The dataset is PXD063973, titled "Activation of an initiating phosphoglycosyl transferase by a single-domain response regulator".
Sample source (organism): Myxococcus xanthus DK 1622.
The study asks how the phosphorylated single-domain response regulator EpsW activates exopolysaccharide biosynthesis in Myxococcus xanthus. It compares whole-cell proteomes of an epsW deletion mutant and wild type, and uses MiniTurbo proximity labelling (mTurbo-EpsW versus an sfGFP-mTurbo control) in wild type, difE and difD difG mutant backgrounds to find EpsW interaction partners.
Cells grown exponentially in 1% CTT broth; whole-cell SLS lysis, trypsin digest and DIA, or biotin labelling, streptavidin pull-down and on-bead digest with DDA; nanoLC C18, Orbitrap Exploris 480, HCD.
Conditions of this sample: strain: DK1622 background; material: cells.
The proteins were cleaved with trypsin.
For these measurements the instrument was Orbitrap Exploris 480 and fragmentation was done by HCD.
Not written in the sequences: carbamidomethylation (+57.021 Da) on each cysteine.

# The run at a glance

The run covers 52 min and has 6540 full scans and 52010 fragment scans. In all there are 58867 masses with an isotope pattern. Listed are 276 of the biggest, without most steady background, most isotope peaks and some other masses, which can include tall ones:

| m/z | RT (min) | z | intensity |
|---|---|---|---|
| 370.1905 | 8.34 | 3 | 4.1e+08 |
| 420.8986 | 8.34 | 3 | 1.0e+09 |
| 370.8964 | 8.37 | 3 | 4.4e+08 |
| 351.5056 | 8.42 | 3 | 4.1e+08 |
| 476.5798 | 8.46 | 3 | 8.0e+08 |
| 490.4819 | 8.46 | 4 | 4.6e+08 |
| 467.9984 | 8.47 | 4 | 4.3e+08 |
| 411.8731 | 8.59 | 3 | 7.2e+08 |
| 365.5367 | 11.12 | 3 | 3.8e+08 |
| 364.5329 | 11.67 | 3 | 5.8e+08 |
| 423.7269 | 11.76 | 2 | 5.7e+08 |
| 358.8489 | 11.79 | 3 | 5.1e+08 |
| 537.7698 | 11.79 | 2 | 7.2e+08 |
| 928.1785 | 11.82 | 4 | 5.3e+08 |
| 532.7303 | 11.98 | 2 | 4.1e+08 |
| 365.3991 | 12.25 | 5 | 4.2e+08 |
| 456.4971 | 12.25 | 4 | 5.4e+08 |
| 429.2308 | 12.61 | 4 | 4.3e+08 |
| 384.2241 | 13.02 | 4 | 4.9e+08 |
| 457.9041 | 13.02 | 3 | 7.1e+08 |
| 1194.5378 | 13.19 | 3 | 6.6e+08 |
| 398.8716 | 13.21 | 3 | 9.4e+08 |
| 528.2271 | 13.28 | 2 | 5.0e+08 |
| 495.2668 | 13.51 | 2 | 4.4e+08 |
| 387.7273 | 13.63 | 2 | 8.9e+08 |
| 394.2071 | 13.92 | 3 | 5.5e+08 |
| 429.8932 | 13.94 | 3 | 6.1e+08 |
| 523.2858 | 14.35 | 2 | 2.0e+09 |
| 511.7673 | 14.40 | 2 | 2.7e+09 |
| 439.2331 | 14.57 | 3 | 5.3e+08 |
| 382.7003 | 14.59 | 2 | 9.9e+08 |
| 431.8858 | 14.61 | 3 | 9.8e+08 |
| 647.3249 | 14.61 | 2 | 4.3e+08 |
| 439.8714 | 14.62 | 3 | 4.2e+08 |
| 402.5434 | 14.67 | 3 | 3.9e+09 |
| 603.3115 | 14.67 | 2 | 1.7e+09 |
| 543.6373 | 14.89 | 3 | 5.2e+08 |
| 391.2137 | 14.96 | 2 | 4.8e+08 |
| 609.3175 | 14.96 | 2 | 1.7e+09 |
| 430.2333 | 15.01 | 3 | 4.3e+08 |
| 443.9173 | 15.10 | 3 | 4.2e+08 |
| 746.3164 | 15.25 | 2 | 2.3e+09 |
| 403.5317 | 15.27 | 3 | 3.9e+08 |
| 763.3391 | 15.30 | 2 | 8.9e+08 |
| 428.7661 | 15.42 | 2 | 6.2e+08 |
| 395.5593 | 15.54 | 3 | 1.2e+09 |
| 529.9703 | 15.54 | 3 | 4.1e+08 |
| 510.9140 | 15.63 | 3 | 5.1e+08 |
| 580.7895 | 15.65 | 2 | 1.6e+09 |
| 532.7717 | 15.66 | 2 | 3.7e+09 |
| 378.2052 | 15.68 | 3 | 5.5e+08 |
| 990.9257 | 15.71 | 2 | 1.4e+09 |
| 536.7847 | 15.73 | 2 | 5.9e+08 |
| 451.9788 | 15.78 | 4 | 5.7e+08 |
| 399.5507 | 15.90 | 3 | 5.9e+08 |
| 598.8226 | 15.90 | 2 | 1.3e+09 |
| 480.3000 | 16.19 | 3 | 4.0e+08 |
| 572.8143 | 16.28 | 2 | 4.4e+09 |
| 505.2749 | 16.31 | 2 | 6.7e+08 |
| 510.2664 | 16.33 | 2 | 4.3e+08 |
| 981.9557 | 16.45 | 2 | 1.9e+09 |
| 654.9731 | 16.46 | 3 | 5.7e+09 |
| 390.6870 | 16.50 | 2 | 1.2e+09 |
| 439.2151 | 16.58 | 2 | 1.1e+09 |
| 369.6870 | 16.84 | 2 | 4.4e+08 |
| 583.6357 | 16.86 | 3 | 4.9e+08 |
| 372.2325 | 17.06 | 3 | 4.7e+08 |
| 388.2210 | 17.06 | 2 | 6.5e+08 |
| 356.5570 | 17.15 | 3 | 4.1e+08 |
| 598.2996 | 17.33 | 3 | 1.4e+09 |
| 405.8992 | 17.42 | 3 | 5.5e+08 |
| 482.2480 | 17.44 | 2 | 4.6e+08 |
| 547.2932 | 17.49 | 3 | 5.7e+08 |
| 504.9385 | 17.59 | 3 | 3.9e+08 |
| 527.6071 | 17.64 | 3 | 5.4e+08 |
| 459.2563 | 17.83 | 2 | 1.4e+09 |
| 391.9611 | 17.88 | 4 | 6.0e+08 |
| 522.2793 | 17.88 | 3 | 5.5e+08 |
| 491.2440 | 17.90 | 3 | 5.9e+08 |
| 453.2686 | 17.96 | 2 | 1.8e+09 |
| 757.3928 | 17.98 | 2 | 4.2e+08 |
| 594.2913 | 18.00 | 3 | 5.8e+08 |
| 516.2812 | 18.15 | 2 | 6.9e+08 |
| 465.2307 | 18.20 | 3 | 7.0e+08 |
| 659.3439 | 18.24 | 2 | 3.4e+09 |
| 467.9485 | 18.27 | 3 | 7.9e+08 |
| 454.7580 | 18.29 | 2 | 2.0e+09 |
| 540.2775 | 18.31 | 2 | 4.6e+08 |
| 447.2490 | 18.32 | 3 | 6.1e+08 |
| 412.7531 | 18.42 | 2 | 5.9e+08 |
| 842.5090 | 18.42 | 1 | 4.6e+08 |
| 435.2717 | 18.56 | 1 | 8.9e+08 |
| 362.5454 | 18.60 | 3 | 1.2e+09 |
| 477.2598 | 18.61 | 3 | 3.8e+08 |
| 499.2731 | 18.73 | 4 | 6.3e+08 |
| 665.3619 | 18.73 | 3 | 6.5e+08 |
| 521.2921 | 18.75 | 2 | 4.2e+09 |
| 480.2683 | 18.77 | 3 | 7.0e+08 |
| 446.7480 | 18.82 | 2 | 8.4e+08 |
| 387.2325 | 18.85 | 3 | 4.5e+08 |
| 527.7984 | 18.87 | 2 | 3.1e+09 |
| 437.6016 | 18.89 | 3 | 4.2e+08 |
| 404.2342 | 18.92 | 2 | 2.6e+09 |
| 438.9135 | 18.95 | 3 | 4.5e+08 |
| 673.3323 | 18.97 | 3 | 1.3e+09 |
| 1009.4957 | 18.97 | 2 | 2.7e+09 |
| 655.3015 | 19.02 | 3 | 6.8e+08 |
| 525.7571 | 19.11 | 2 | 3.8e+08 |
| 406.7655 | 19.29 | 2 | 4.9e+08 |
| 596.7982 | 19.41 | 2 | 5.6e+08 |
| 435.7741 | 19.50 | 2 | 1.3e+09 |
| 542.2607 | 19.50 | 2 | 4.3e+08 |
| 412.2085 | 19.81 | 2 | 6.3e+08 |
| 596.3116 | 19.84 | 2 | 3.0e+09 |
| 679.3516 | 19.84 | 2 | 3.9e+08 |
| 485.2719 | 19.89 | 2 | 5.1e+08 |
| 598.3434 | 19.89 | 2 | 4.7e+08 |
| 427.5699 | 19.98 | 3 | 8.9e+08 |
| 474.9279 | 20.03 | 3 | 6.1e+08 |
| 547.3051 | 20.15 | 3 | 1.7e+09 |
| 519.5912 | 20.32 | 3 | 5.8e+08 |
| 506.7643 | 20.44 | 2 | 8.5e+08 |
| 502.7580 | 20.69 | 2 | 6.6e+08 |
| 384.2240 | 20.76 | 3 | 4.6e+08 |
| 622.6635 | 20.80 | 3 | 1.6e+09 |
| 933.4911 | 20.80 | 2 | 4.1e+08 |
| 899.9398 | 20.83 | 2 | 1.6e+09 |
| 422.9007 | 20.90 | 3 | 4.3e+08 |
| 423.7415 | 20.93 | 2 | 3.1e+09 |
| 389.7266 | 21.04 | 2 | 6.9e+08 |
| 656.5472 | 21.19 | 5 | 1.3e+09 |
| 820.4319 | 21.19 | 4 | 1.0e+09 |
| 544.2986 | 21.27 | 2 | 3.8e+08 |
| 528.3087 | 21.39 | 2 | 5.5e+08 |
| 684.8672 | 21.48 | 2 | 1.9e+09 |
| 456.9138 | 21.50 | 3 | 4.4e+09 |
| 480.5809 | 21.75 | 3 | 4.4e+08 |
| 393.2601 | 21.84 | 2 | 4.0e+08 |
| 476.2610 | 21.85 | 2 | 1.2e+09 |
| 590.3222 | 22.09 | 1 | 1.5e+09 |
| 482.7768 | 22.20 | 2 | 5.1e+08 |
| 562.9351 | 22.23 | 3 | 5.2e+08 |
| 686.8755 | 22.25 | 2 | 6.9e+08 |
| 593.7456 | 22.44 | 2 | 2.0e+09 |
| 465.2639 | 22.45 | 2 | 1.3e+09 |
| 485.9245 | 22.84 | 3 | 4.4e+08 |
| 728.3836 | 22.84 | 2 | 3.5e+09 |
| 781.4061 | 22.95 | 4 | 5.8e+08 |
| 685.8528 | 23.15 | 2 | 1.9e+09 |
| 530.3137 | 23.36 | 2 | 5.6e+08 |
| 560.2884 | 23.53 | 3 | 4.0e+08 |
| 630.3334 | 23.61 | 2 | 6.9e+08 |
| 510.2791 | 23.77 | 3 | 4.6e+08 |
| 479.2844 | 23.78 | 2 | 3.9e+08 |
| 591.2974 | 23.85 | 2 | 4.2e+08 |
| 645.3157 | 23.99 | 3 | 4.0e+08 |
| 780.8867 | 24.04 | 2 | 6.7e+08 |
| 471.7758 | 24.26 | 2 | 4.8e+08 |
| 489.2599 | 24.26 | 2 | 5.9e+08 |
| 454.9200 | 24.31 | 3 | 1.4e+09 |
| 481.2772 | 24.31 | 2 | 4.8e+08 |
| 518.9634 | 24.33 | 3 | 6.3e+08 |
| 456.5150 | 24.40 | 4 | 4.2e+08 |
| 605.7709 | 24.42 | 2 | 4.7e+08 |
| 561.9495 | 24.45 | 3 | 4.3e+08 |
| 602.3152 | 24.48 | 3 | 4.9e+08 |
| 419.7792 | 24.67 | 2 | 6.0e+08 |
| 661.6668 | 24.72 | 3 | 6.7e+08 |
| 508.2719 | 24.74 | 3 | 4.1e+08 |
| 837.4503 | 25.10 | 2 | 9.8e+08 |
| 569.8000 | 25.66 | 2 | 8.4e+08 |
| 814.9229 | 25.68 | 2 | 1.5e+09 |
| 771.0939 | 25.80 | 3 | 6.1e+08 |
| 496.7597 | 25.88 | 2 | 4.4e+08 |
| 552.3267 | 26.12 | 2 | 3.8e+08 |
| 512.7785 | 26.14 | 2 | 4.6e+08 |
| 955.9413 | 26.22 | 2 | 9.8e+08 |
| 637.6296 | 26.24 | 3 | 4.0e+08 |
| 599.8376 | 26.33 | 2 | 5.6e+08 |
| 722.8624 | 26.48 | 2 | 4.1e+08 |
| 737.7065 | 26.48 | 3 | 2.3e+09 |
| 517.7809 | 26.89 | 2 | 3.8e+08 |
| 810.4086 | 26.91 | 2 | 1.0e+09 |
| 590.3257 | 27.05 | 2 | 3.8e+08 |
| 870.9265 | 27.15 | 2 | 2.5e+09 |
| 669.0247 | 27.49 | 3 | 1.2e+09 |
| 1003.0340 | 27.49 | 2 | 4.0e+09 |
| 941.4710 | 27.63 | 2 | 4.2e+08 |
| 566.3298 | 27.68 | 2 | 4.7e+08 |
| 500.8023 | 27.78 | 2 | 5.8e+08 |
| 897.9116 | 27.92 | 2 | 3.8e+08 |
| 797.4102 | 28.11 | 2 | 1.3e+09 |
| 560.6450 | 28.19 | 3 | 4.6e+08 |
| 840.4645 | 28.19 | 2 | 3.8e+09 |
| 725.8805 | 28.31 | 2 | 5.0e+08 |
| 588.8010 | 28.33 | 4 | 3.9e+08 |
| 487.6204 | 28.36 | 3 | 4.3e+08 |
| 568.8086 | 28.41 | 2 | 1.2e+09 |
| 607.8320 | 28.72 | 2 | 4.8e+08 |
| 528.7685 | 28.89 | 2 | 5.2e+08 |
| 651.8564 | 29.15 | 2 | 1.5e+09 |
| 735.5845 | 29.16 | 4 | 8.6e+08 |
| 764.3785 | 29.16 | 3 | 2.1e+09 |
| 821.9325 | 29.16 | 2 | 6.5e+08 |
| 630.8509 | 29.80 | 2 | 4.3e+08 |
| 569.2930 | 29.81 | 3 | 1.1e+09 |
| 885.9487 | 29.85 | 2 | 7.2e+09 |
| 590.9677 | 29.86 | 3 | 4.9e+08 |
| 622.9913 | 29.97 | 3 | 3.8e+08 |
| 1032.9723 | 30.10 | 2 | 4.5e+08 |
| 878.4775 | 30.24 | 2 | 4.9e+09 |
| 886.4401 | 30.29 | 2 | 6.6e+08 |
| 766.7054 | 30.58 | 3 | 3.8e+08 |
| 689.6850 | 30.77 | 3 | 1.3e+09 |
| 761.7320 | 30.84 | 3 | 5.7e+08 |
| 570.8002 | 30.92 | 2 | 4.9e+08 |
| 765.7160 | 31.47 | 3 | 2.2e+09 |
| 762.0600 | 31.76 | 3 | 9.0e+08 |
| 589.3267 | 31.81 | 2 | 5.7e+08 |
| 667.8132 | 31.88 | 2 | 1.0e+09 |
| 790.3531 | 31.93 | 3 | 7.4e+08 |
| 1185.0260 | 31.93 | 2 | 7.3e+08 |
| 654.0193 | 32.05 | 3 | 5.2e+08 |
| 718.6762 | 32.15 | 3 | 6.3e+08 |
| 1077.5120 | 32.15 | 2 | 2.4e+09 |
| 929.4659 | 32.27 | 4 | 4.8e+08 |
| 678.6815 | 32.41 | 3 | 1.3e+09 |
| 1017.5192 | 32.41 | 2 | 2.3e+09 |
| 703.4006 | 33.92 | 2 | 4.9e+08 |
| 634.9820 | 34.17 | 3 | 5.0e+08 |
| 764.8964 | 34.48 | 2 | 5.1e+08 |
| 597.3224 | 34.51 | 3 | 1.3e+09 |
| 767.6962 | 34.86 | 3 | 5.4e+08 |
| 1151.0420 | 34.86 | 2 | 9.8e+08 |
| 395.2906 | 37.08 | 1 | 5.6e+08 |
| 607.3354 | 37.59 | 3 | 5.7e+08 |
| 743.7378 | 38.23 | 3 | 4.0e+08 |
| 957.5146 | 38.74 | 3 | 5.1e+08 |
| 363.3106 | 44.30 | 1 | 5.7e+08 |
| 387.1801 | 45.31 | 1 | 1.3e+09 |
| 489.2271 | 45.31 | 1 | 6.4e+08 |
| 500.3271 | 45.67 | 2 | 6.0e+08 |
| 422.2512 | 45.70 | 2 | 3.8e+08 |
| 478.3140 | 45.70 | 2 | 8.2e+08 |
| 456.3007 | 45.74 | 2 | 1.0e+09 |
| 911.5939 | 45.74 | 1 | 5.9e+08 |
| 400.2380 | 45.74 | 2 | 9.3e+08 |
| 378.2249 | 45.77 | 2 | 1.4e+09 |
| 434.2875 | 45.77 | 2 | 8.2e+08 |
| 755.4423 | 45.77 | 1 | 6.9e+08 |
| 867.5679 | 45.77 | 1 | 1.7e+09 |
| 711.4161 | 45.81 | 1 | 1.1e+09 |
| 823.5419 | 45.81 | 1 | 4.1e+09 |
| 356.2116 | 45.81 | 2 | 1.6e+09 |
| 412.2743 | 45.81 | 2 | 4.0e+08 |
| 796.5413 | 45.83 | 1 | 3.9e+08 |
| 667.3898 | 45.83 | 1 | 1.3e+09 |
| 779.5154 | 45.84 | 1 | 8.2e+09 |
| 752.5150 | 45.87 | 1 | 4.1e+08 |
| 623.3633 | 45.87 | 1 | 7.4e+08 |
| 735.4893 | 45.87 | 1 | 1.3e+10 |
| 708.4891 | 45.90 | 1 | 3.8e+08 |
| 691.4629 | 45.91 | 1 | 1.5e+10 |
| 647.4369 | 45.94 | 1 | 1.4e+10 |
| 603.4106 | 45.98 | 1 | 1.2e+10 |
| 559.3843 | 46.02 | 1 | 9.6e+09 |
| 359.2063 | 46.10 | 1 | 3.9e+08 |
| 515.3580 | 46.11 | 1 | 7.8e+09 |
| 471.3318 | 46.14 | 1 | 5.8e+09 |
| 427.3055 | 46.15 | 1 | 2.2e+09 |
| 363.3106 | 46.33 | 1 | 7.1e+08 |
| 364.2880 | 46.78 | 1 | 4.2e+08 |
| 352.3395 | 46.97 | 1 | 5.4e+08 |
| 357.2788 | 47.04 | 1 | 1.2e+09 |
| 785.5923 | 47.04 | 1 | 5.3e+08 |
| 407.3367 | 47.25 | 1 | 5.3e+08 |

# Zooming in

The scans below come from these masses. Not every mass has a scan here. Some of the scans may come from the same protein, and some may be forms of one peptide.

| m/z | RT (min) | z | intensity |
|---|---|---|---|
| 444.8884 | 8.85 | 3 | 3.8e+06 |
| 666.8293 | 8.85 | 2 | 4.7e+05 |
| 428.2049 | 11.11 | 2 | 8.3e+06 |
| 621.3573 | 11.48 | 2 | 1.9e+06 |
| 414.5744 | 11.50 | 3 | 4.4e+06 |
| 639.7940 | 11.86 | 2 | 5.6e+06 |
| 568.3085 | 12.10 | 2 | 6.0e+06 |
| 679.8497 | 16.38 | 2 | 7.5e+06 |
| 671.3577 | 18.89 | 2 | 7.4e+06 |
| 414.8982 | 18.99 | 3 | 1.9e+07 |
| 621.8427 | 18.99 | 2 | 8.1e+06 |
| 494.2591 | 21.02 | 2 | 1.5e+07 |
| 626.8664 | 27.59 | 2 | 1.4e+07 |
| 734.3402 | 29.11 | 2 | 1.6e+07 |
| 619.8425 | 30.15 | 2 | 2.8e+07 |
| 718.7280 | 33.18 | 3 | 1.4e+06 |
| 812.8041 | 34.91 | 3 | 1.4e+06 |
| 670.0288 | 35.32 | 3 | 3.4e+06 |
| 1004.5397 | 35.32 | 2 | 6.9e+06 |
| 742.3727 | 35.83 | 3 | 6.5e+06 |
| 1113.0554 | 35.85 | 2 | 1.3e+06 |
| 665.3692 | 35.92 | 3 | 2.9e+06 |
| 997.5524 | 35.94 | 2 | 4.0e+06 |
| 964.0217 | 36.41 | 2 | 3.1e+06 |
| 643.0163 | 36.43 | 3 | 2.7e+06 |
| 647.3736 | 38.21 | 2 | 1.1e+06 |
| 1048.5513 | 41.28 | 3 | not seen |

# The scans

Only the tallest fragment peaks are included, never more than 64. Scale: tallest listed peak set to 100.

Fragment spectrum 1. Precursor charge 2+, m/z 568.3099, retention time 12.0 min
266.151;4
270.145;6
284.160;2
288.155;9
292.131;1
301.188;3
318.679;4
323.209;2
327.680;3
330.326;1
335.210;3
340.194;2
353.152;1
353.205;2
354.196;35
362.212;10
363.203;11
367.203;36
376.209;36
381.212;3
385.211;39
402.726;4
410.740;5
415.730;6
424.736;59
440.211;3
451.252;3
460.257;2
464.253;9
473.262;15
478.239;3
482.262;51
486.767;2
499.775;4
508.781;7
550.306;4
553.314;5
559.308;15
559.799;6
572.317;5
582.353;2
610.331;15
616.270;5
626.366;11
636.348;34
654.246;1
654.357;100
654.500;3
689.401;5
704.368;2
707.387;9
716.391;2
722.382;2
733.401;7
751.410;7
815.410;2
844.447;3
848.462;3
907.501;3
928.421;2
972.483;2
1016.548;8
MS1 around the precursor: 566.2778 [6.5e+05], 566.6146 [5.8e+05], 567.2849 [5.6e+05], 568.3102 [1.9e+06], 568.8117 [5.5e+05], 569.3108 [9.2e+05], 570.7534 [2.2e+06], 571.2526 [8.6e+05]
Assignment: VERAPTPPPAT (uncertain); else VERPATPPPAT (outside chance)
These differ by one swap of neighbours.
Fragment assignments under the best match:
internal PPA: 266.15
y3-H2O: 270.15
y3: 288.16
b6-H2O²⁺: 318.68
b6²⁺: 327.68
internal PPPA: 363.20
b7²⁺: 376.21
y4: 385.21
b8-H2O²⁺: 415.73
b8²⁺: 424.74
y5-H2O: 464.25
b9²⁺: 473.26
y5: 482.26
b10-H2O²⁺: 499.78
b10²⁺: 508.78
b5: 553.31
precursor-H2O²⁺: 559.31
precursor-NH3²⁺: 559.80
a6: 626.37
b6-H2O: 636.35
b6: 654.36
b7-H2O: 733.40
b7: 751.41
b8: 848.46
y9: 907.50
b10: 1016.55

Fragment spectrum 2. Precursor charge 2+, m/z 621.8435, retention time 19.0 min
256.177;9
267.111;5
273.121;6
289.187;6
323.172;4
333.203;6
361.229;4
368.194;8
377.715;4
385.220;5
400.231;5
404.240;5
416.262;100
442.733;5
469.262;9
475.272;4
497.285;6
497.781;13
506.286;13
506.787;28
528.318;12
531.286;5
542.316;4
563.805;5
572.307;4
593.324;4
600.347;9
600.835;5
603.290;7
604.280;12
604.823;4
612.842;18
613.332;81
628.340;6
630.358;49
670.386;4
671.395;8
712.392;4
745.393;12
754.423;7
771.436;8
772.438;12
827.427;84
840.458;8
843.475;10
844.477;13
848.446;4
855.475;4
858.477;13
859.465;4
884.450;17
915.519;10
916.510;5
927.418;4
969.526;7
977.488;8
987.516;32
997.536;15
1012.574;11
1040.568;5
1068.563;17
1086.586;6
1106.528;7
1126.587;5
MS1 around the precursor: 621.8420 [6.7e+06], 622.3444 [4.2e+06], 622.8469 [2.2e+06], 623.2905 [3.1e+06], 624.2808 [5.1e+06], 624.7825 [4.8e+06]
Assignment: VRELDVDGLAR (secure)
From: Uncharacterized protein (MXAN_0816, Q1DE44)
Fragment assignments:
b2: 256.18
b3-NH3: 368.19
b3: 385.22
y4: 416.26
b8²⁺: 442.73
y5: 531.29
y10-NH3²⁺: 563.81
y10²⁺: 572.31
precursor-H2O²⁺: 612.84
b5: 613.33
y6: 630.36
b6: 712.39
y7: 745.39
b7: 827.43
y8-H2O: 840.46
y8: 858.48
b8: 884.45
y9: 987.52
b9: 997.54
b10: 1068.56
y10-NH3: 1126.59

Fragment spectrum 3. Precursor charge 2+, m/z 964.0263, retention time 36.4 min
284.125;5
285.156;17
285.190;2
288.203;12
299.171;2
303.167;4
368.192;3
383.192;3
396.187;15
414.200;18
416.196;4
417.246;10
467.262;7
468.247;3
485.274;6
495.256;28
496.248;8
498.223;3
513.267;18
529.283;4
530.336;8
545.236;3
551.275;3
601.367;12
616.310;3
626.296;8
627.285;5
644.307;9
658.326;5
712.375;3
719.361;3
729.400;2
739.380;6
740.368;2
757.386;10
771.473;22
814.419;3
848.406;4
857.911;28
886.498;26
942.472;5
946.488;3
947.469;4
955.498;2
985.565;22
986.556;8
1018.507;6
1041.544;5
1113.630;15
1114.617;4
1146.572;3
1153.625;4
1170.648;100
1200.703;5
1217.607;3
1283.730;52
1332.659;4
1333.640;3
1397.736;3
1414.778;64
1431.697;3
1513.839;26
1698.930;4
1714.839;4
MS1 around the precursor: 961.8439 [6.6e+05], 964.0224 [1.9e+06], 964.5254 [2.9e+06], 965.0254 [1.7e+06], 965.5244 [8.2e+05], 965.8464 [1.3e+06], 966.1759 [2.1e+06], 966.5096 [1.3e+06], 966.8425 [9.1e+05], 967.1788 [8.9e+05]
Assignment: EVGQVMLGQVDGLALEIR (probable)
From: Uncharacterized protein (MXAN_0816, Q1DE44)
Fragment assignments:
internal VGQ: 285.16
y2: 288.20
internal LGQ: 299.17
b4-H2O: 396.19
b4: 414.20
internal GQVM: 416.20
y3: 417.25
a5: 485.27
b5-H2O: 495.26
b5-NH3: 496.25
b5: 513.27
y4: 530.34
y5: 601.37
a6: 616.31
b6-H2O: 626.30
b6-NH3: 627.29
b6: 644.31
a7: 729.40
b7-H2O: 739.38
b7-NH3: 740.37
b7: 757.39
y7: 771.47
b8: 814.42
y8: 886.50
b9: 942.47
precursor-NH3²⁺: 955.50
y9: 985.57
b10: 1041.54
y10: 1113.63
y11-NH3: 1153.63
y11: 1170.65
y12: 1283.73
y13: 1414.78
y14: 1513.84
y16: 1698.93

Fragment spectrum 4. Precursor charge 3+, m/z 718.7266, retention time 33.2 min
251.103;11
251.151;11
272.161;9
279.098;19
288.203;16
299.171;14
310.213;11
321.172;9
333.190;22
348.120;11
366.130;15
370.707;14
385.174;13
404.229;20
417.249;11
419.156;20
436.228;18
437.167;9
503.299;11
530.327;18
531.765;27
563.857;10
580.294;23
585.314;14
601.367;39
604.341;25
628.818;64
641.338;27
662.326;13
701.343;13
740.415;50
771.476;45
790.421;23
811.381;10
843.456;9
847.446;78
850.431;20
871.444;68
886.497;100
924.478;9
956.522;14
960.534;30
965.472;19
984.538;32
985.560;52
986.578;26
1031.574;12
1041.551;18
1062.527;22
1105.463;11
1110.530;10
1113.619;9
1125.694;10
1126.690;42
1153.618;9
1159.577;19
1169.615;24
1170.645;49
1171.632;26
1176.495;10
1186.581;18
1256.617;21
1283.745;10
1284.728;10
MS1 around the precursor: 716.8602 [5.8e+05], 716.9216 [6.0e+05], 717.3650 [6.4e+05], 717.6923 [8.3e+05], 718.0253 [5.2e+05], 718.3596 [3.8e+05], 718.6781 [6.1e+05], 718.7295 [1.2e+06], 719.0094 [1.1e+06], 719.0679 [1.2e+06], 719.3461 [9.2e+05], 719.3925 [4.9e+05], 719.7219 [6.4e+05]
Against scan 3, the neutral mass is about 227.12 Da heavier. Shared peaks include scan 3's y4, y5, y7, y8, y9, y10, y11 and y12. Shifted by that mass: scan 3's b6 to 871.44 (b8 here), b8 to 1041.55 (b10 here), b9 to 1169.62 (b11 here).
Assignment: AREVGQVMLGQVDGLALEIR (secure)
From: Uncharacterized protein (MXAN_0816, Q1DE44)
Fragment assignments:
y2: 288.20
internal LGQ: 299.17
b6²⁺: 321.17
b7²⁺: 370.71
y3: 417.25
b8²⁺: 436.23
y4: 530.33
b11²⁺: 585.31
y5: 601.37
b6: 641.34
b7: 740.42
y7: 771.48
a8: 843.46
b8: 871.44
y8: 886.50
b9: 984.54
y9: 985.56
b10: 1041.55
y10: 1113.62
y11-NH3: 1153.62
b11: 1169.62
y11: 1170.65
y12: 1283.75
Apparently also in the isolation window: YDSAPATDGSGTALGWTVAWK (3+, m/z 718.67): b2 279.10, y2 333.19, b3 366.13, y3 404.23, b4 437.17, y4 503.30, y6 790.42, y7 847.45, y8 960.53, y9 1031.57

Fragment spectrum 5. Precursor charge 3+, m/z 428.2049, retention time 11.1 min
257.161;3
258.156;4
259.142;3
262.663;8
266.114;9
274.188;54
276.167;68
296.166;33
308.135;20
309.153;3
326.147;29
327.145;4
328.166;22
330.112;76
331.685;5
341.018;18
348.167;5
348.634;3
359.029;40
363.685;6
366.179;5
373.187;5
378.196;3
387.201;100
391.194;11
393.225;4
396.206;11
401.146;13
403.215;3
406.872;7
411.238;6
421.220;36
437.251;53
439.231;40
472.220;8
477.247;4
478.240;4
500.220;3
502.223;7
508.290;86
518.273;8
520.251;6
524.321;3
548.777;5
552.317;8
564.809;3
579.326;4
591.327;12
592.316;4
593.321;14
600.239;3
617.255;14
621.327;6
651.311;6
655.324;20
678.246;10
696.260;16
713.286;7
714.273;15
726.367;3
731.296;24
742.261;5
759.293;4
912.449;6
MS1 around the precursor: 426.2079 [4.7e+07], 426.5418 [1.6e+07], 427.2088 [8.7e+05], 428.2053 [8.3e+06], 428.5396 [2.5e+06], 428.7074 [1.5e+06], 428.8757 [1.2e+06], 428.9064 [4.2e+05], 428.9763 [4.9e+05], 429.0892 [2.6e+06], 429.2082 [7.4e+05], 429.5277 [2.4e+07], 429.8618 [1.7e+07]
Assignment: M[Oxidation]YQGAHAAYVR (probable)
From: Uncharacterized protein (MXAN_0816, Q1DE44)
Fragment assignments:
y2-NH3: 257.16
y2: 274.19
precursor-CH4SO³⁺: 406.87
y3: 437.25
y9-NH3²⁺: 478.24
y4: 508.29
y5: 579.33

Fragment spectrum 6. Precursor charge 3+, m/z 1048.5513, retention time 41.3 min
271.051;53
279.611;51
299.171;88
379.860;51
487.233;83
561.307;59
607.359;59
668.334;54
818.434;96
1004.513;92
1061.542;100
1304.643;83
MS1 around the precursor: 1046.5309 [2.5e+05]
Assignment: VQAVPAVQFIATSPAVTSAGWGWGSIDATVR at M+1 (uncertain)
From: Uncharacterized protein (MXAN_0816, Q1DE44), if the peptide is right
Fragment assignments:
b3: 299.17
y5: 561.31
y8: 818.43
y9: 1004.51
y10: 1061.54
y12: 1304.64

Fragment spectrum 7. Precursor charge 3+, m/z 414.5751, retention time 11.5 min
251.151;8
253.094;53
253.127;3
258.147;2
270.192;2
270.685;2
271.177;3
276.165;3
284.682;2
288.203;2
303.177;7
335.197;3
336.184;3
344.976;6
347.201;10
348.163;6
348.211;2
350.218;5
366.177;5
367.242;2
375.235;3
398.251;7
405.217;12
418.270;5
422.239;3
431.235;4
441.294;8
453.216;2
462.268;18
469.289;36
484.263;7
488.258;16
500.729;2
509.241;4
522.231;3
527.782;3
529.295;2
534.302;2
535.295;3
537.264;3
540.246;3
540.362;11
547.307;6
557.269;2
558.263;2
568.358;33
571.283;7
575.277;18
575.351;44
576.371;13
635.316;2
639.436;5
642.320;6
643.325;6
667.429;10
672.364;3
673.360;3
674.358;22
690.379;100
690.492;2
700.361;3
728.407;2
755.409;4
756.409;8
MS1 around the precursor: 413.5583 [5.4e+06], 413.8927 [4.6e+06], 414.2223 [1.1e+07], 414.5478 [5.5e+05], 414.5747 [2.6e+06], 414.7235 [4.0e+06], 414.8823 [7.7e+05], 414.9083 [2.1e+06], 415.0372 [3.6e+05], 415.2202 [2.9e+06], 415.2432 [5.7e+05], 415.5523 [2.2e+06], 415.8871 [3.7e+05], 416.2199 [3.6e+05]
Assignment: RLQAVVSGQGAR (secure)
From: Uncharacterized protein (MXAN_0816, Q1DE44)
Fragment assignments:
b2: 270.19
b5-NH3²⁺: 276.17
b5²⁺: 284.68
y3: 303.18
b3: 398.25
y4: 431.24
a4: 441.29
b4: 469.29
y5: 488.26
b11²⁺: 534.30
a5: 540.36
y6-NH3: 558.26
b5: 568.36
b6: 667.43
y7: 674.36
Apparently also in the isolation window: HDLSSLR (2+, m/z 414.22): b2 253.09, y2 288.20, b3 366.18, y3 375.24, y4 462.27, b5 540.25, y5 575.35, y6 690.38

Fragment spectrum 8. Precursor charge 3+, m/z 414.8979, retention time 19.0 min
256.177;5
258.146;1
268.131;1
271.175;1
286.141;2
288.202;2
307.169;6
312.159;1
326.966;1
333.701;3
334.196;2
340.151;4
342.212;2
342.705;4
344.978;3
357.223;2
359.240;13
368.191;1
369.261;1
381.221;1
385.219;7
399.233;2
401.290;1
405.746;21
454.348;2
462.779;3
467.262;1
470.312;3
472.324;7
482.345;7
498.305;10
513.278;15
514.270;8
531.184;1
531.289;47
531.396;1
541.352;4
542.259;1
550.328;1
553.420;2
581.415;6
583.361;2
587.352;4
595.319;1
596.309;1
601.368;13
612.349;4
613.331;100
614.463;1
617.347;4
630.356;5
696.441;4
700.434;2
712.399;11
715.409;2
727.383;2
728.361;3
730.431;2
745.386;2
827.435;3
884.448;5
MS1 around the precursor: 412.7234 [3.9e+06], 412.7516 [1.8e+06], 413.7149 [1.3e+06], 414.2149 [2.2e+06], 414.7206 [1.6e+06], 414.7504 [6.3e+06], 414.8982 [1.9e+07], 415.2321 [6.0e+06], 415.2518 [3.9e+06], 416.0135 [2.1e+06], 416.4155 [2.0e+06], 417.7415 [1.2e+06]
The same neutral mass as scan 2, in a different charge state and at about the same time. The peaks in common include that scan's b2, b3, b5, b6, b8, y5, y6 and y7.
Assignment: VRELDVDGLAR (secure)
From: Uncharacterized protein (MXAN_0816, Q1DE44)
Fragment assignments:
b2: 256.18
internal DGL: 286.14
b5²⁺: 307.17
y3-NH3: 342.21
a3: 357.22
y3: 359.24
b3-NH3: 368.19
b3: 385.22
y4-NH3: 399.23
a4: 470.31
b4: 498.31
y5-H2O: 513.28
y5: 531.29
b5-H2O: 595.32
b5-NH3: 596.31
y6-H2O: 612.35
b5: 613.33
y6: 630.36
b6: 712.40
y7-NH3: 728.36
y7: 745.39
b8: 884.45

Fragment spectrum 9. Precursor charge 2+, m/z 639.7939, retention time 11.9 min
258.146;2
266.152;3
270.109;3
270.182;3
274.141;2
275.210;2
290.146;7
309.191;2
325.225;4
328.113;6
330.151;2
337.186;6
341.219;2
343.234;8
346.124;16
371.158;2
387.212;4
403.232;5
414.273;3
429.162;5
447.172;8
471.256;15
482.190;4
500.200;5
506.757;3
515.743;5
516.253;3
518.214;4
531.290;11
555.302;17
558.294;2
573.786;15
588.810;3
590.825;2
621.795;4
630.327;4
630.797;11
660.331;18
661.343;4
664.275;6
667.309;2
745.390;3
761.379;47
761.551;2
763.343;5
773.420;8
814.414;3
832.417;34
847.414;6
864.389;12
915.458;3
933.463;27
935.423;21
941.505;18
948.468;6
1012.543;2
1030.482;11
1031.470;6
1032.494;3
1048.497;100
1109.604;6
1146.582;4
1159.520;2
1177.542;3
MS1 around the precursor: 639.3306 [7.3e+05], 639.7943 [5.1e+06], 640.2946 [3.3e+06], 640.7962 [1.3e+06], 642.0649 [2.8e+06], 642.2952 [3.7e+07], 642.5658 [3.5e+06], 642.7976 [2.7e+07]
Assignment: TEDTATEQLDR (secure)
From: Uncharacterized protein (MXAN_0816, Q1DE44)
Fragment assignments:
internal TAT: 274.14
y2: 290.15
b3-H2O: 328.11
b3: 346.12
y3: 403.23
b4-H2O: 429.16
b4: 447.17
b5-H2O: 500.20
y9-H2O²⁺: 515.74
b5: 518.21
y4: 531.29
y5: 660.33
y6: 761.38
y7-H2O: 814.41
y7: 832.42
y8-H2O: 915.46
y8: 933.46
y9-H2O: 1030.48
y9-NH3: 1031.47
y9: 1048.50
y10-H2O: 1159.52
y10: 1177.54
Apparently also in the isolation window: TKLATVCEEAR (2+, m/z 639.33): b3 343.23, b4 414.27, y5 664.28, y6 763.34, y7 864.39, y8 935.42

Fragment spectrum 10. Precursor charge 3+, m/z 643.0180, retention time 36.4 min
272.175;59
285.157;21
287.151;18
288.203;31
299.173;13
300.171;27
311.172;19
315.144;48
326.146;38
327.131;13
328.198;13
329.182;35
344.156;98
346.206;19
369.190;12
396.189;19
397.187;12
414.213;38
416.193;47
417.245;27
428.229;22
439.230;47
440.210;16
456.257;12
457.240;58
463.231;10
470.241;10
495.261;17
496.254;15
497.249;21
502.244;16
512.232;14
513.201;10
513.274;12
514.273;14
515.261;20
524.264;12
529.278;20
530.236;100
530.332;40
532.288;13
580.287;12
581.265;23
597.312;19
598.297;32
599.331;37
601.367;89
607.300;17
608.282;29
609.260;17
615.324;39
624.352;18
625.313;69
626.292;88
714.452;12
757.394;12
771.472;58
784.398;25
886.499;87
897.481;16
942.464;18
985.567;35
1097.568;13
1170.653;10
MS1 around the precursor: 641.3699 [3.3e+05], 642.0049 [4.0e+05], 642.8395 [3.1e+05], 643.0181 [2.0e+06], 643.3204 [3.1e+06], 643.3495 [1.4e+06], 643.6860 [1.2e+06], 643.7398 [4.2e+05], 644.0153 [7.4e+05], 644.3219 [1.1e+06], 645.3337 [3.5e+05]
Same neutral mass as scan 3, at another charge and at about the same time. Recurring here: scan 3's y2, y3, y4, y5, y7, y8, y9 and y11.
Assignment: EVGQVMLGQVDGLALEIR (secure)
From: Uncharacterized protein (MXAN_0816, Q1DE44)
Fragment assignments:
internal VGQ: 285.16
y2: 288.20
internal LGQ: 299.17
b4-H2O: 396.19
y3: 417.25
b5-H2O: 495.26
y4: 530.33
y5: 601.37
b6-H2O: 626.29
y6: 714.45
b7: 757.39
y7: 771.47
y8: 886.50
b9: 942.46
y9: 985.57
y11: 1170.65

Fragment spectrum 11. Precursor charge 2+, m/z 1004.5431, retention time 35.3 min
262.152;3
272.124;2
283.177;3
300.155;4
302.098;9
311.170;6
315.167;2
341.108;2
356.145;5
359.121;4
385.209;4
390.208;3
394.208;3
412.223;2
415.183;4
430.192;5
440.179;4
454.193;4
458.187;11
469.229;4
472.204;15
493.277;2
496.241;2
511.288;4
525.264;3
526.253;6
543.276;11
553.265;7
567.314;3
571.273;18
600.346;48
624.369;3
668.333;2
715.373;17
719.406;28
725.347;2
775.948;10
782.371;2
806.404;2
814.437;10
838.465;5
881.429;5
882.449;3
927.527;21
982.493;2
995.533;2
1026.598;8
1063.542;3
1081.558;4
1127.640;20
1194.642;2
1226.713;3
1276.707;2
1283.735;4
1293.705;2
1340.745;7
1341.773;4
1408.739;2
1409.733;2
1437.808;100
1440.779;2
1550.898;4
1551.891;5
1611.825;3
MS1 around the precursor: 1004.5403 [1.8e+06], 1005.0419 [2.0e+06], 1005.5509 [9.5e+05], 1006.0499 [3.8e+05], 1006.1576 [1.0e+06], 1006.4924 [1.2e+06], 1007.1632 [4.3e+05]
Assignment: GVDGELPGGVTVLVDPLQSR (secure)
From: Uncharacterized protein (MXAN_0816, Q1DE44)
Fragment assignments:
y2: 262.15
b3: 272.12
internal GEL: 300.16
internal DGE: 302.10
internal PGGV: 311.17
internal GGVT: 315.17
y3: 390.21
internal DGEL: 415.18
a5: 430.19
b5-H2O: 440.18
b5: 458.19
internal PGGVTV: 511.29
a6: 543.28
b6-H2O: 553.27
b6: 571.27
y5: 600.35
b7: 668.33
y6: 715.37
y14²⁺: 719.41
b8: 725.35
y15²⁺: 775.95
b9: 782.37
y7: 814.44
b10: 881.43
y8: 927.53
b11: 982.49
precursor-H2O²⁺: 995.53
y9: 1026.60
b12-H2O: 1063.54
b12: 1081.56
y10: 1127.64
b13: 1194.64
y11: 1226.71
y12: 1283.74
b14: 1293.71
y13: 1340.75
b15: 1408.74
b15 M+1: 1409.73
y14: 1437.81
y15: 1550.90
y15 M+1: 1551.89

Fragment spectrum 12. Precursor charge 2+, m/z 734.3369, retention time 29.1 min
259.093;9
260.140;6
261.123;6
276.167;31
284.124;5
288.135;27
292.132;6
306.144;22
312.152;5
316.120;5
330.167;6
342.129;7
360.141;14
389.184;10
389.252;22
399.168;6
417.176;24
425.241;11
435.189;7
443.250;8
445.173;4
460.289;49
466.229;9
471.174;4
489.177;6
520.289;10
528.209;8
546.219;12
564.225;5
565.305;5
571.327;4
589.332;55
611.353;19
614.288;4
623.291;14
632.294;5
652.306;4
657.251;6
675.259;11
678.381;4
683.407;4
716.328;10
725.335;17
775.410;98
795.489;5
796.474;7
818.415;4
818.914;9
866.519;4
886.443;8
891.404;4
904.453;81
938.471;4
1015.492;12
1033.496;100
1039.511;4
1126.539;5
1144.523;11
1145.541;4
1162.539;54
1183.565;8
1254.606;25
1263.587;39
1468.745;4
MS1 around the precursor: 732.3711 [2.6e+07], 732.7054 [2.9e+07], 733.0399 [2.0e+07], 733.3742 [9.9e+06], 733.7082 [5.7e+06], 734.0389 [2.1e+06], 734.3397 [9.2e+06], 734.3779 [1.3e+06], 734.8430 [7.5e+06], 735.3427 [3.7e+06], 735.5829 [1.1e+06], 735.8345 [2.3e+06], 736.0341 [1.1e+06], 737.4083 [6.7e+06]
Assignment: GFTEEEWEALTR (probable)
From: Uncharacterized protein (MXAN_0816, Q1DE44)
Fragment assignments:
internal EE: 259.09
y2: 276.17
b3-H2O: 288.14
b3: 306.14
internal TEE-H2O: 342.13
internal TEE: 360.14
y3: 389.25
b4-H2O: 417.18
b4: 435.19
internal EEW: 445.17
y4: 460.29
b5-H2O: 546.22
b5: 564.23
y5: 589.33
y10-H2O²⁺: 623.29
y10²⁺: 632.29
b6-H2O: 675.26
precursor-H2O²⁺: 725.34
y6: 775.41
y7-H2O: 886.44
y7: 904.45
y8-H2O: 1015.49
y8: 1033.50
y9-H2O: 1144.52
y9: 1162.54
y10: 1263.59

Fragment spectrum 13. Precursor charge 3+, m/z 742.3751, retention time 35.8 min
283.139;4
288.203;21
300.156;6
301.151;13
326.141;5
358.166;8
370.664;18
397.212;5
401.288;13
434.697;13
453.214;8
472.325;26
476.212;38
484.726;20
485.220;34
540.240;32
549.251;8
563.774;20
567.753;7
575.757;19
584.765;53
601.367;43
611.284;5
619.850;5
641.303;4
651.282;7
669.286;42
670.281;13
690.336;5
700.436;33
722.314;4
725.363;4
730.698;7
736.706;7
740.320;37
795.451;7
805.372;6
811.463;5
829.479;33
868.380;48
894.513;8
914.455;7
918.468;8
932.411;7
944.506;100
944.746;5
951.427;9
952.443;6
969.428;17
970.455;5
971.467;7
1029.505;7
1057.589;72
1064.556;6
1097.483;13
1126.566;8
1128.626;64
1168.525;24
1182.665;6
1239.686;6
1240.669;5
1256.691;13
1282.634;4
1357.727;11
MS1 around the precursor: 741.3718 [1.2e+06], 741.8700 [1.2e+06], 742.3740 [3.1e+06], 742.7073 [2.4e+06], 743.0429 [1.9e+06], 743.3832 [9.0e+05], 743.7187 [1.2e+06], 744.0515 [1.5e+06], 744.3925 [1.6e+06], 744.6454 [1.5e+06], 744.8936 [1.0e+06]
Assignment: HVSESEAQTQALDEVEALLR (secure)
From: Uncharacterized protein (MXAN_0816, Q1DE44)
Fragment assignments:
internal AQT-H2O: 283.14
y2: 288.20
internal ALD: 300.16
internal AQT: 301.15
b6-H2O²⁺: 326.14
b7²⁺: 370.66
y3: 401.29
b8²⁺: 434.70
b4: 453.21
y4: 472.33
b9-H2O²⁺: 476.21
b9²⁺: 485.22
b5: 540.24
b10²⁺: 549.25
b11-H2O²⁺: 575.76
b11²⁺: 584.77
y5: 601.37
b12²⁺: 641.30
b6: 669.29
y6: 700.44
b7-H2O: 722.31
b7: 740.32
y7-H2O: 811.46
y7: 829.48
b8: 868.38
y8: 944.51
b9-H2O: 951.43
b9: 969.43
y9: 1057.59
b10: 1097.48
y10: 1128.63
b11: 1168.53
y11: 1256.69
y12: 1357.73

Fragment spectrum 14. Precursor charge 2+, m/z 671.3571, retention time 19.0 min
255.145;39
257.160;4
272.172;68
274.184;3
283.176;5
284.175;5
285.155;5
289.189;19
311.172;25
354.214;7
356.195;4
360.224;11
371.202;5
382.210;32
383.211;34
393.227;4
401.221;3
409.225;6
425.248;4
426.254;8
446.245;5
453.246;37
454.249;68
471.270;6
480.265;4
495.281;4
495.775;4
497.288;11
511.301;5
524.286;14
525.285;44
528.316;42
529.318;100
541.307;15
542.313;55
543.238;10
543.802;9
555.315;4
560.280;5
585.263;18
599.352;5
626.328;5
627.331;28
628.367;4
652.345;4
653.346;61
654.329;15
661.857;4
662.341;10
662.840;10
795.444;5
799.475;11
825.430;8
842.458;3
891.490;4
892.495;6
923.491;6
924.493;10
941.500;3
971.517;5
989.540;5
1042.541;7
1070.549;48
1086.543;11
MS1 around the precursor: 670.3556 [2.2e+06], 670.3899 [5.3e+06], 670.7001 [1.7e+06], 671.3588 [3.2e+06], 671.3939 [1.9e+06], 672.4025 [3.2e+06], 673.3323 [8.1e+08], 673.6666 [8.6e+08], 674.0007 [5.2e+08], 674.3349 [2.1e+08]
Assignment: VRDGDLTALEPR (probable)
From: Uncharacterized protein (MXAN_0816, Q1DE44)
Fragment assignments:
y2-NH3: 255.15
y2: 272.17
b3: 371.20
y3: 401.22
precursor-H2O²⁺: 662.34
precursor-NH3²⁺: 662.84
y7: 799.48
b9-H2O: 923.49
b9-NH3: 924.49
b9: 941.50
y9: 971.52
b10: 1070.55
y10: 1086.54

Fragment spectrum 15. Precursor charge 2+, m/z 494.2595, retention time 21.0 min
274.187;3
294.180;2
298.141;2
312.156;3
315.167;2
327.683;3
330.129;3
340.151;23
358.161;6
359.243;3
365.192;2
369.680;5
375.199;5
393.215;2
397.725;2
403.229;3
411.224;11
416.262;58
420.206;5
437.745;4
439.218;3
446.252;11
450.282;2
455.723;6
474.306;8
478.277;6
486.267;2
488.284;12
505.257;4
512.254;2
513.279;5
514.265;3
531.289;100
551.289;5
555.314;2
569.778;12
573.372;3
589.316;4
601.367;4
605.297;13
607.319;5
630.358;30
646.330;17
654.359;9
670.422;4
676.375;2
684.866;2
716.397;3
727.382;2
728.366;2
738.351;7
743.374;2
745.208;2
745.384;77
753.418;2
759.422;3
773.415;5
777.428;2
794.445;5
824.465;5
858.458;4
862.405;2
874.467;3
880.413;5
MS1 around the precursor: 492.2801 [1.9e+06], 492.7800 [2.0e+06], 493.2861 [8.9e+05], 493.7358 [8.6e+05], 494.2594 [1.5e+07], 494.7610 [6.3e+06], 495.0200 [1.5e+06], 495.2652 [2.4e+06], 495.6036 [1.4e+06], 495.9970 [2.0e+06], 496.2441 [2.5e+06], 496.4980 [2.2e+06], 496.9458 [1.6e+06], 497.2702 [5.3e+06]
Compared with scan 8, this peptide measures about 255.17 Da lighter. The peaks in common include scan 8's y3, y5, y6 and y7. Moved by the same mass: that scan's b5 to 358.16 (b3 here).
Assignment: ELDVDGLAR (secure)
From: Uncharacterized protein (MXAN_0816, Q1DE44)
Fragment assignments:
internal DVD: 330.13
b3-H2O: 340.15
b3: 358.16
y3: 359.24
y4: 416.26
b4-H2O: 439.22
y5-H2O: 513.28
y5-NH3: 514.27
y5: 531.29
y6: 630.36
y7: 745.38

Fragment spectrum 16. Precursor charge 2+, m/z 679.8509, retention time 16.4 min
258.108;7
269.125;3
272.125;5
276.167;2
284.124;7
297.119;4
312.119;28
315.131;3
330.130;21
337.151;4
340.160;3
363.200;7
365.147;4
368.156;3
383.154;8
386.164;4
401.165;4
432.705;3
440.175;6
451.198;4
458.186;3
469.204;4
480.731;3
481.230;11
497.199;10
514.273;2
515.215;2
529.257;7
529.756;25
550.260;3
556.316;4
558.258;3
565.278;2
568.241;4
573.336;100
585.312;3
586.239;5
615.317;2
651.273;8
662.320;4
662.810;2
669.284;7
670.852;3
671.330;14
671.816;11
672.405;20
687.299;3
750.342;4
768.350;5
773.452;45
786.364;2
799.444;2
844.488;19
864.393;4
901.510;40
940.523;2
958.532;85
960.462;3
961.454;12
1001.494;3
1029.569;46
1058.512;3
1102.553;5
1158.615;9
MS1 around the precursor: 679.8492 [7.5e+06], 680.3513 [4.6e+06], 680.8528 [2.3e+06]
Assignment: EAEAGGATVPISTR (secure)
From: Uncharacterized protein (MXAN_0816, Q1DE44)
Fragment assignments:
internal EAG: 258.11
internal AEA: 272.13
y2: 276.17
b3-H2O: 312.12
internal EAGG: 315.13
b3: 330.13
y3: 363.20
b4-H2O: 383.15
b4: 401.17
b5-H2O: 440.18
b5: 458.19
b6-H2O: 497.20
b6: 515.22
b7-H2O: 568.24
y5: 573.34
b8-H2O: 669.28
precursor-NH3²⁺: 671.33
y6: 672.41
b8: 687.30
b9-H2O: 768.35
y7: 773.45
b9: 786.36
y8: 844.49
y9: 901.51
y10-H2O: 940.52
y10: 958.53
y11: 1029.57
y12: 1158.62

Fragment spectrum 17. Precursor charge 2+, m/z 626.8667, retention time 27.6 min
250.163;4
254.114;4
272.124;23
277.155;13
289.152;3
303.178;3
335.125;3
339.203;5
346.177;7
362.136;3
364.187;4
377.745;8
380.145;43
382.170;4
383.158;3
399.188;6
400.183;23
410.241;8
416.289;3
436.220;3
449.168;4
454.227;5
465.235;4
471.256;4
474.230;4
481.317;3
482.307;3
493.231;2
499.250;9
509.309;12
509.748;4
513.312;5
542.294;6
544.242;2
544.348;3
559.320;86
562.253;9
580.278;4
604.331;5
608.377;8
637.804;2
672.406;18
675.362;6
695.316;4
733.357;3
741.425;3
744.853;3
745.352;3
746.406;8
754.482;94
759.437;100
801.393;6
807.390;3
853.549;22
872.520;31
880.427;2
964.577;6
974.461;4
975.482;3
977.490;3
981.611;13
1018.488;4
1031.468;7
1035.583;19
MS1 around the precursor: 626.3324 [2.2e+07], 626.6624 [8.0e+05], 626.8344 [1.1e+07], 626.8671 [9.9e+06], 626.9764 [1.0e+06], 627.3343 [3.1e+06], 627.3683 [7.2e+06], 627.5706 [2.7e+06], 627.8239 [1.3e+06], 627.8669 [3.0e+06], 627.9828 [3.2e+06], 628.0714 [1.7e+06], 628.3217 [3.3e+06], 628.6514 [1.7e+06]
Assignment: DGVQVPLQAVVK (probable)
From: Uncharacterized protein (MXAN_0816, Q1DE44)
Fragment assignments:
b3-H2O: 254.11
b3: 272.12
internal PLQ: 339.20
y7²⁺: 377.75
b4-H2O: 382.17
b4-NH3: 383.16
b4: 400.18
internal PLQA: 410.24
y4: 416.29
a5: 471.26
b5: 499.25
internal PLQAV: 509.31
y5: 544.35
internal PLQAVV: 608.38
y7: 754.48
y8: 853.55
y9-NH3: 964.58
y9: 981.61

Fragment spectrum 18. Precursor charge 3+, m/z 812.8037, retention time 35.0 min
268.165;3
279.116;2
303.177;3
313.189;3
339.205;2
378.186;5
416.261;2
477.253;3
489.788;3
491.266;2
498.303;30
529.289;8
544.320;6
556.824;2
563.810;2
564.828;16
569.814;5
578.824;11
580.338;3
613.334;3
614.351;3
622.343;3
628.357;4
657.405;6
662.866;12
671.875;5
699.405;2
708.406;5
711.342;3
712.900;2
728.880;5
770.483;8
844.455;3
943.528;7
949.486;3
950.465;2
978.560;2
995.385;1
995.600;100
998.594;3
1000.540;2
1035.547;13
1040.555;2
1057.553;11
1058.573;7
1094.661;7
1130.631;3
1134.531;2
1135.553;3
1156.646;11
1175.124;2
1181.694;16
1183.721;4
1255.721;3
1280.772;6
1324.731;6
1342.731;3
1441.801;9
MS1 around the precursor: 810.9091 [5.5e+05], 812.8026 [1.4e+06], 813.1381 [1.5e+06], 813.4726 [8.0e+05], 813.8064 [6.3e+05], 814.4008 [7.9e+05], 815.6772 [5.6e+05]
Assignment: LPFKETAGVGGVVSVPQLLQLQR (secure)
From: Uncharacterized protein (MXAN_0816, Q1DE44)
Fragment assignments:
y2: 303.18
internal VGGV: 313.19
internal PQL: 339.21
y3: 416.26
y8-NH3²⁺: 489.79
y8²⁺: 498.30
b11²⁺: 529.29
y4: 544.32
b12-H2O²⁺: 569.81
b12²⁺: 578.82
b13²⁺: 628.36
y5: 657.41
b14-H2O²⁺: 662.87
b14²⁺: 671.88
b15-NH3²⁺: 712.90
y6: 770.48
b8: 844.46
b9: 943.53
y8-NH3: 978.56
y8: 995.60
b10: 1000.54
b11-NH3: 1040.56
b11: 1057.55
y9: 1094.66
b12: 1156.65
y10: 1181.69
b13: 1255.72
y11: 1280.77
b14-H2O: 1324.73
b14: 1342.73
b15: 1441.80

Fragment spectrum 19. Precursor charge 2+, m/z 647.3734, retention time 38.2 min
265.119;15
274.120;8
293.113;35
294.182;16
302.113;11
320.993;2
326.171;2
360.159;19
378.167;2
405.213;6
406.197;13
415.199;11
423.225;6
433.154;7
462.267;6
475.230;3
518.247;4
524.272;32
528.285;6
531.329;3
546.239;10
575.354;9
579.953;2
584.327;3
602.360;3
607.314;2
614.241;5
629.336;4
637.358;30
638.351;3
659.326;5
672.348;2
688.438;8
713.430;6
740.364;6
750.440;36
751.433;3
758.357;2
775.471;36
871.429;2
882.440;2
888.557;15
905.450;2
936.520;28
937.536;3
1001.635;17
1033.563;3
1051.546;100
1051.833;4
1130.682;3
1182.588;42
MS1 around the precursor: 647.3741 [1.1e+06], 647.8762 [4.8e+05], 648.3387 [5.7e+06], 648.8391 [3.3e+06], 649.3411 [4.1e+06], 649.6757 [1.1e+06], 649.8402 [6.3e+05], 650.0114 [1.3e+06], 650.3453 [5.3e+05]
Assignment: YELLSLLSTVR (secure)
From: Uncharacterized protein (MXAN_0816, Q1DE44)
Fragment assignments:
a2: 265.12
b2: 293.11
b3: 406.20
y4: 462.27
y5: 575.35
y6: 688.44
y7: 775.47
y8: 888.56
y9: 1001.64
y10: 1130.68
Apparently also in the isolation window: IMDWLITEFK (2+, m/z 648.34): y2 294.18, b3 360.16, y3 423.23, y4 524.27, b4 546.24, y5 637.36, b5 659.33, y6 750.44, y7 936.52, y8 1051.55, y9 1182.59

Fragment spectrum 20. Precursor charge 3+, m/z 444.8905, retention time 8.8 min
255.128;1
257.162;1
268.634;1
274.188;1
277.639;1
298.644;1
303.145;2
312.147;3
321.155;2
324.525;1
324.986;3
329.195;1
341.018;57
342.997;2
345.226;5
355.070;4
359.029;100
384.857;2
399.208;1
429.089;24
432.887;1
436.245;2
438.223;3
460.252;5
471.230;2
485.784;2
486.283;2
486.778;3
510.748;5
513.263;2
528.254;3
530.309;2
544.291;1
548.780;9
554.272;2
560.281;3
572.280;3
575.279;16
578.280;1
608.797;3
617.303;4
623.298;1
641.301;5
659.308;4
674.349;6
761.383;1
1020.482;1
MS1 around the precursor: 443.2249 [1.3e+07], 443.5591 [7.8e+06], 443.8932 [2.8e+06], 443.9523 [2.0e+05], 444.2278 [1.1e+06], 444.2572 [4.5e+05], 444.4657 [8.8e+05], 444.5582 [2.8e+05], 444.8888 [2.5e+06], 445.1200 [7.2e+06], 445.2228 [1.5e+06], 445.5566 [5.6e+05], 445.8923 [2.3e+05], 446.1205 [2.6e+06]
Assignment: ERANTSVDDAVR (probable)
From: Uncharacterized protein (MXAN_0816, Q1DE44)
Fragment assignments:
y2-NH3: 257.16
y2: 274.19
b5-H2O²⁺: 277.64
b6-H2O²⁺: 321.16
a3: 329.20
y3: 345.23
y4: 460.25
b4: 471.23
b5-H2O: 554.27
b5: 572.28
y5: 575.28
b6-H2O: 641.30
b6: 659.31
y6: 674.35
y7: 761.38

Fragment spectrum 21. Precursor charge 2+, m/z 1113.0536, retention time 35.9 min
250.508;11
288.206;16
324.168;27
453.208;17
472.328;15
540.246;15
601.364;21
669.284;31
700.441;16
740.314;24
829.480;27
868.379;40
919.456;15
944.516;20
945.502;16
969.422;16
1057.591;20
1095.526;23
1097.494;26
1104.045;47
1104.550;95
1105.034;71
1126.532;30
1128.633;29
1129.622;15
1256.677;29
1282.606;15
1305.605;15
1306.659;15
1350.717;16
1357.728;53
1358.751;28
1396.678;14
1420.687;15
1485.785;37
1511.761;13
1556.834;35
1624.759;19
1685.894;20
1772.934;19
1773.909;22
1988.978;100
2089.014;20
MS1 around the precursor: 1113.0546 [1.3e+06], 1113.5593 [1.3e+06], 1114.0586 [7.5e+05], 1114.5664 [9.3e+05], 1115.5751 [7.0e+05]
The same neutral mass as scan 13, in a different charge state and at about the same time. The peaks in common include scan 13's y5, y6, y7, y8, y9, y10, y11 and y12.
Assignment: HVSESEAQTQALDEVEALLR (secure)
From: Uncharacterized protein (MXAN_0816, Q1DE44)
Fragment assignments:
y2: 288.21
b3: 324.17
b4: 453.21
y4: 472.33
b5: 540.25
y5: 601.36
b6: 669.28
y6: 700.44
b7: 740.31
y7: 829.48
b8: 868.38
y8: 944.52
b9: 969.42
y9: 1057.59
b10: 1097.49
precursor-H2O²⁺: 1104.05
precursor-NH3²⁺: 1104.55
y10: 1128.63
y11: 1256.68
y12: 1357.73
y13: 1485.79
y14: 1556.83
b15: 1624.76
y15: 1685.89
y16: 1772.93
y18: 1988.98

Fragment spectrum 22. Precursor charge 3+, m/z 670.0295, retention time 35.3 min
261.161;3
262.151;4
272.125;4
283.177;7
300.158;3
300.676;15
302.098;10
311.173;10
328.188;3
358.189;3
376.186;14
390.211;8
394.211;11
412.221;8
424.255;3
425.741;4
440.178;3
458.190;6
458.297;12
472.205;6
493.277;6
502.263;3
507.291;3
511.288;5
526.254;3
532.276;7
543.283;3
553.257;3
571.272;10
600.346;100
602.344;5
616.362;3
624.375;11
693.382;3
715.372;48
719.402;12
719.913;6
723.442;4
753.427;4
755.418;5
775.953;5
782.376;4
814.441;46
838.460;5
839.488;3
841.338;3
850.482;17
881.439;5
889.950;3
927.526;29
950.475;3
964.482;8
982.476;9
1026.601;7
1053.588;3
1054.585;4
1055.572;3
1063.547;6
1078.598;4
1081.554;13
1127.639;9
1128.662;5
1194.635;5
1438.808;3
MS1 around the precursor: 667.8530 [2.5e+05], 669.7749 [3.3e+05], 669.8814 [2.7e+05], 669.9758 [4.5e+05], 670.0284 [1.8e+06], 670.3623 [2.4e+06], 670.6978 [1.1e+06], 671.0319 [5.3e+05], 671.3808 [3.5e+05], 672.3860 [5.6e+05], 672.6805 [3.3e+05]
Same neutral mass as scan 11, at another charge and at about the same time. Shared peaks include that scan's y5, y6, y7, y8, y9, y10, y14²⁺ and y15²⁺.
Assignment: GVDGELPGGVTVLVDPLQSR (secure)
From: Uncharacterized protein (MXAN_0816, Q1DE44)
Fragment assignments:
y2: 262.15
b3: 272.13
y5²⁺: 300.68
internal DGE: 302.10
internal PGGV: 311.17
internal LVD: 328.19
y6²⁺: 358.19
y3: 390.21
internal PGGVT: 412.22
b5-H2O: 440.18
b5: 458.19
internal PGGVTV: 511.29
b6-H2O: 553.26
b6: 571.27
y5: 600.35
y6: 715.37
y14²⁺: 719.40
y15²⁺: 775.95
b9: 782.38
y7: 814.44
b10: 881.44
y8: 927.53
b11-H2O: 964.48
b11: 982.48
y9: 1026.60
b12-H2O: 1063.55
b12: 1081.55
y10: 1127.64
b13: 1194.64

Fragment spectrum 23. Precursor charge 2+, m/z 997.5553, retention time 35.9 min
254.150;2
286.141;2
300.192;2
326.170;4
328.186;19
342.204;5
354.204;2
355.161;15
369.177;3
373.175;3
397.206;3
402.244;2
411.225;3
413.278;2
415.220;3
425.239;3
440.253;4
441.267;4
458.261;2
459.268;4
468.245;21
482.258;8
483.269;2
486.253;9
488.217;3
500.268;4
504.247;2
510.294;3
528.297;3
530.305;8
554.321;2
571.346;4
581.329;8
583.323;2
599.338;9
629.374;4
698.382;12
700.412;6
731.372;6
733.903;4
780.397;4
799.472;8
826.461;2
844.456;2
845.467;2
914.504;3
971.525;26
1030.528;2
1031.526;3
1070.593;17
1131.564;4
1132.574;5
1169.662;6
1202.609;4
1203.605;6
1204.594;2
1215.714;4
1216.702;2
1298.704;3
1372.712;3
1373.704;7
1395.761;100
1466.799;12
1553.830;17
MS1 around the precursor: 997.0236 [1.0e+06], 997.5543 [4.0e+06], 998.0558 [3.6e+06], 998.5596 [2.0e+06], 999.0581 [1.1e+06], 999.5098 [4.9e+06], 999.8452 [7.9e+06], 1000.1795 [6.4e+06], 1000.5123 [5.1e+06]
Assignment: VDLLSAPEVVGDVAVAGGVAR (probable)
From: Uncharacterized protein (MXAN_0816, Q1DE44)
Fragment assignments:
internal DVA: 286.14
a3: 300.19
internal PEV: 326.17
b3: 328.19
internal DLL: 342.20
internal APEV: 397.21
y4: 402.24
a4: 413.28
internal PEVV: 425.24
b4: 441.27
y5: 459.27
internal PEVVG: 482.26
b5-H2O: 510.29
b5: 528.30
y6: 530.31
a6: 571.35
b6-H2O: 581.33
b6: 599.34
y7: 629.37
y15²⁺: 698.38
y8: 700.41
y16²⁺: 733.90
y9: 799.47
y10: 914.50
y11: 971.53
y12: 1070.59
y13: 1169.66
y14: 1298.70
y15: 1395.76
y16: 1466.80
y17: 1553.83
Apparently also in the isolation window: TVSSFVGLATGELPFQDPK (2+, m/z 997.02): y6 731.37, y7 844.46, y10 1131.56, y11 1202.61, y13 1372.71

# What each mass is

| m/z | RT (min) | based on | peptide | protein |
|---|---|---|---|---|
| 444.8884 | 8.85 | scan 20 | ERANTSVDDAVR | Uncharacterized protein (Q1DE44) |
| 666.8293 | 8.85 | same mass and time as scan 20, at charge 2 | ERANTSVDDAVR | Uncharacterized protein (Q1DE44) |
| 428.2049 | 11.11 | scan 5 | M[Oxidation]YQGAHAAYVR | Uncharacterized protein (Q1DE44) |
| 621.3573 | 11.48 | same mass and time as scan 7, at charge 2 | RLQAVVSGQGAR | Uncharacterized protein (Q1DE44) |
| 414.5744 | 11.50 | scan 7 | RLQAVVSGQGAR | Uncharacterized protein (Q1DE44) |
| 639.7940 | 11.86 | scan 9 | TEDTATEQLDR | Uncharacterized protein (Q1DE44) |
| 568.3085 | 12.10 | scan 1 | VERAPTPPPAT (only a guess) | - |
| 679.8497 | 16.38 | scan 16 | EAEAGGATVPISTR | Uncharacterized protein (Q1DE44) |
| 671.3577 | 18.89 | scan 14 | VRDGDLTALEPR | Uncharacterized protein (Q1DE44) |
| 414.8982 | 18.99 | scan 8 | VRELDVDGLAR | Uncharacterized protein (Q1DE44) |
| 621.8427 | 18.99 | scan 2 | VRELDVDGLAR | Uncharacterized protein (Q1DE44) |
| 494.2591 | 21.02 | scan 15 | ELDVDGLAR | Uncharacterized protein (Q1DE44) |
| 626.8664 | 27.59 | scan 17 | DGVQVPLQAVVK | Uncharacterized protein (Q1DE44) |
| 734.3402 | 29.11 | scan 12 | GFTEEEWEALTR | Uncharacterized protein (Q1DE44) |
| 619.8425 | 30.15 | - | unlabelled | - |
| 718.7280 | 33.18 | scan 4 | AREVGQVMLGQVDGLALEIR | Uncharacterized protein (Q1DE44) |
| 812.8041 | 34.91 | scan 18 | LPFKETAGVGGVVSVPQLLQLQR | Uncharacterized protein (Q1DE44) |
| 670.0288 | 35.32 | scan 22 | GVDGELPGGVTVLVDPLQSR | Uncharacterized protein (Q1DE44) |
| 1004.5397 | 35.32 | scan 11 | GVDGELPGGVTVLVDPLQSR | Uncharacterized protein (Q1DE44) |
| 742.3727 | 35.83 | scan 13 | HVSESEAQTQALDEVEALLR | Uncharacterized protein (Q1DE44) |
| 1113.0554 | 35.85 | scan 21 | HVSESEAQTQALDEVEALLR | Uncharacterized protein (Q1DE44) |
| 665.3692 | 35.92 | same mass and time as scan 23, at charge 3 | VDLLSAPEVVGDVAVAGGVAR | Uncharacterized protein (Q1DE44) |
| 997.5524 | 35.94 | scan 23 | VDLLSAPEVVGDVAVAGGVAR | Uncharacterized protein (Q1DE44) |
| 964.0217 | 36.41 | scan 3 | EVGQVMLGQVDGLALEIR | Uncharacterized protein (Q1DE44) |
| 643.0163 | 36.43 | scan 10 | EVGQVMLGQVDGLALEIR | Uncharacterized protein (Q1DE44) |
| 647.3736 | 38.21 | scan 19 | YELLSLLSTVR | Uncharacterized protein (Q1DE44) |
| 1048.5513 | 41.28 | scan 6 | VQAVPAVQFIATSPAVTSAGWGWGSIDATVR at M+1 (uncertain) | Uncharacterized protein (Q1DE44), if the peptide is right |

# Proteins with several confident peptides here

- Scans 2, 3, 4, 5, 7, 8, 9, 10, 11, 12, 13, 14, 15, 16, 17, 18, 19, 20, 21, 22 and 23: 17 peptides of Uncharacterized protein (MXAN_0816, Q1DE44). These scans cover residues 65-131, 201-223, 352-383, 391-402, 441-451, 456-466, 498-508, 550-561, 572-594 and 609-628 of its 796 residues. Scan 6 may belong here too.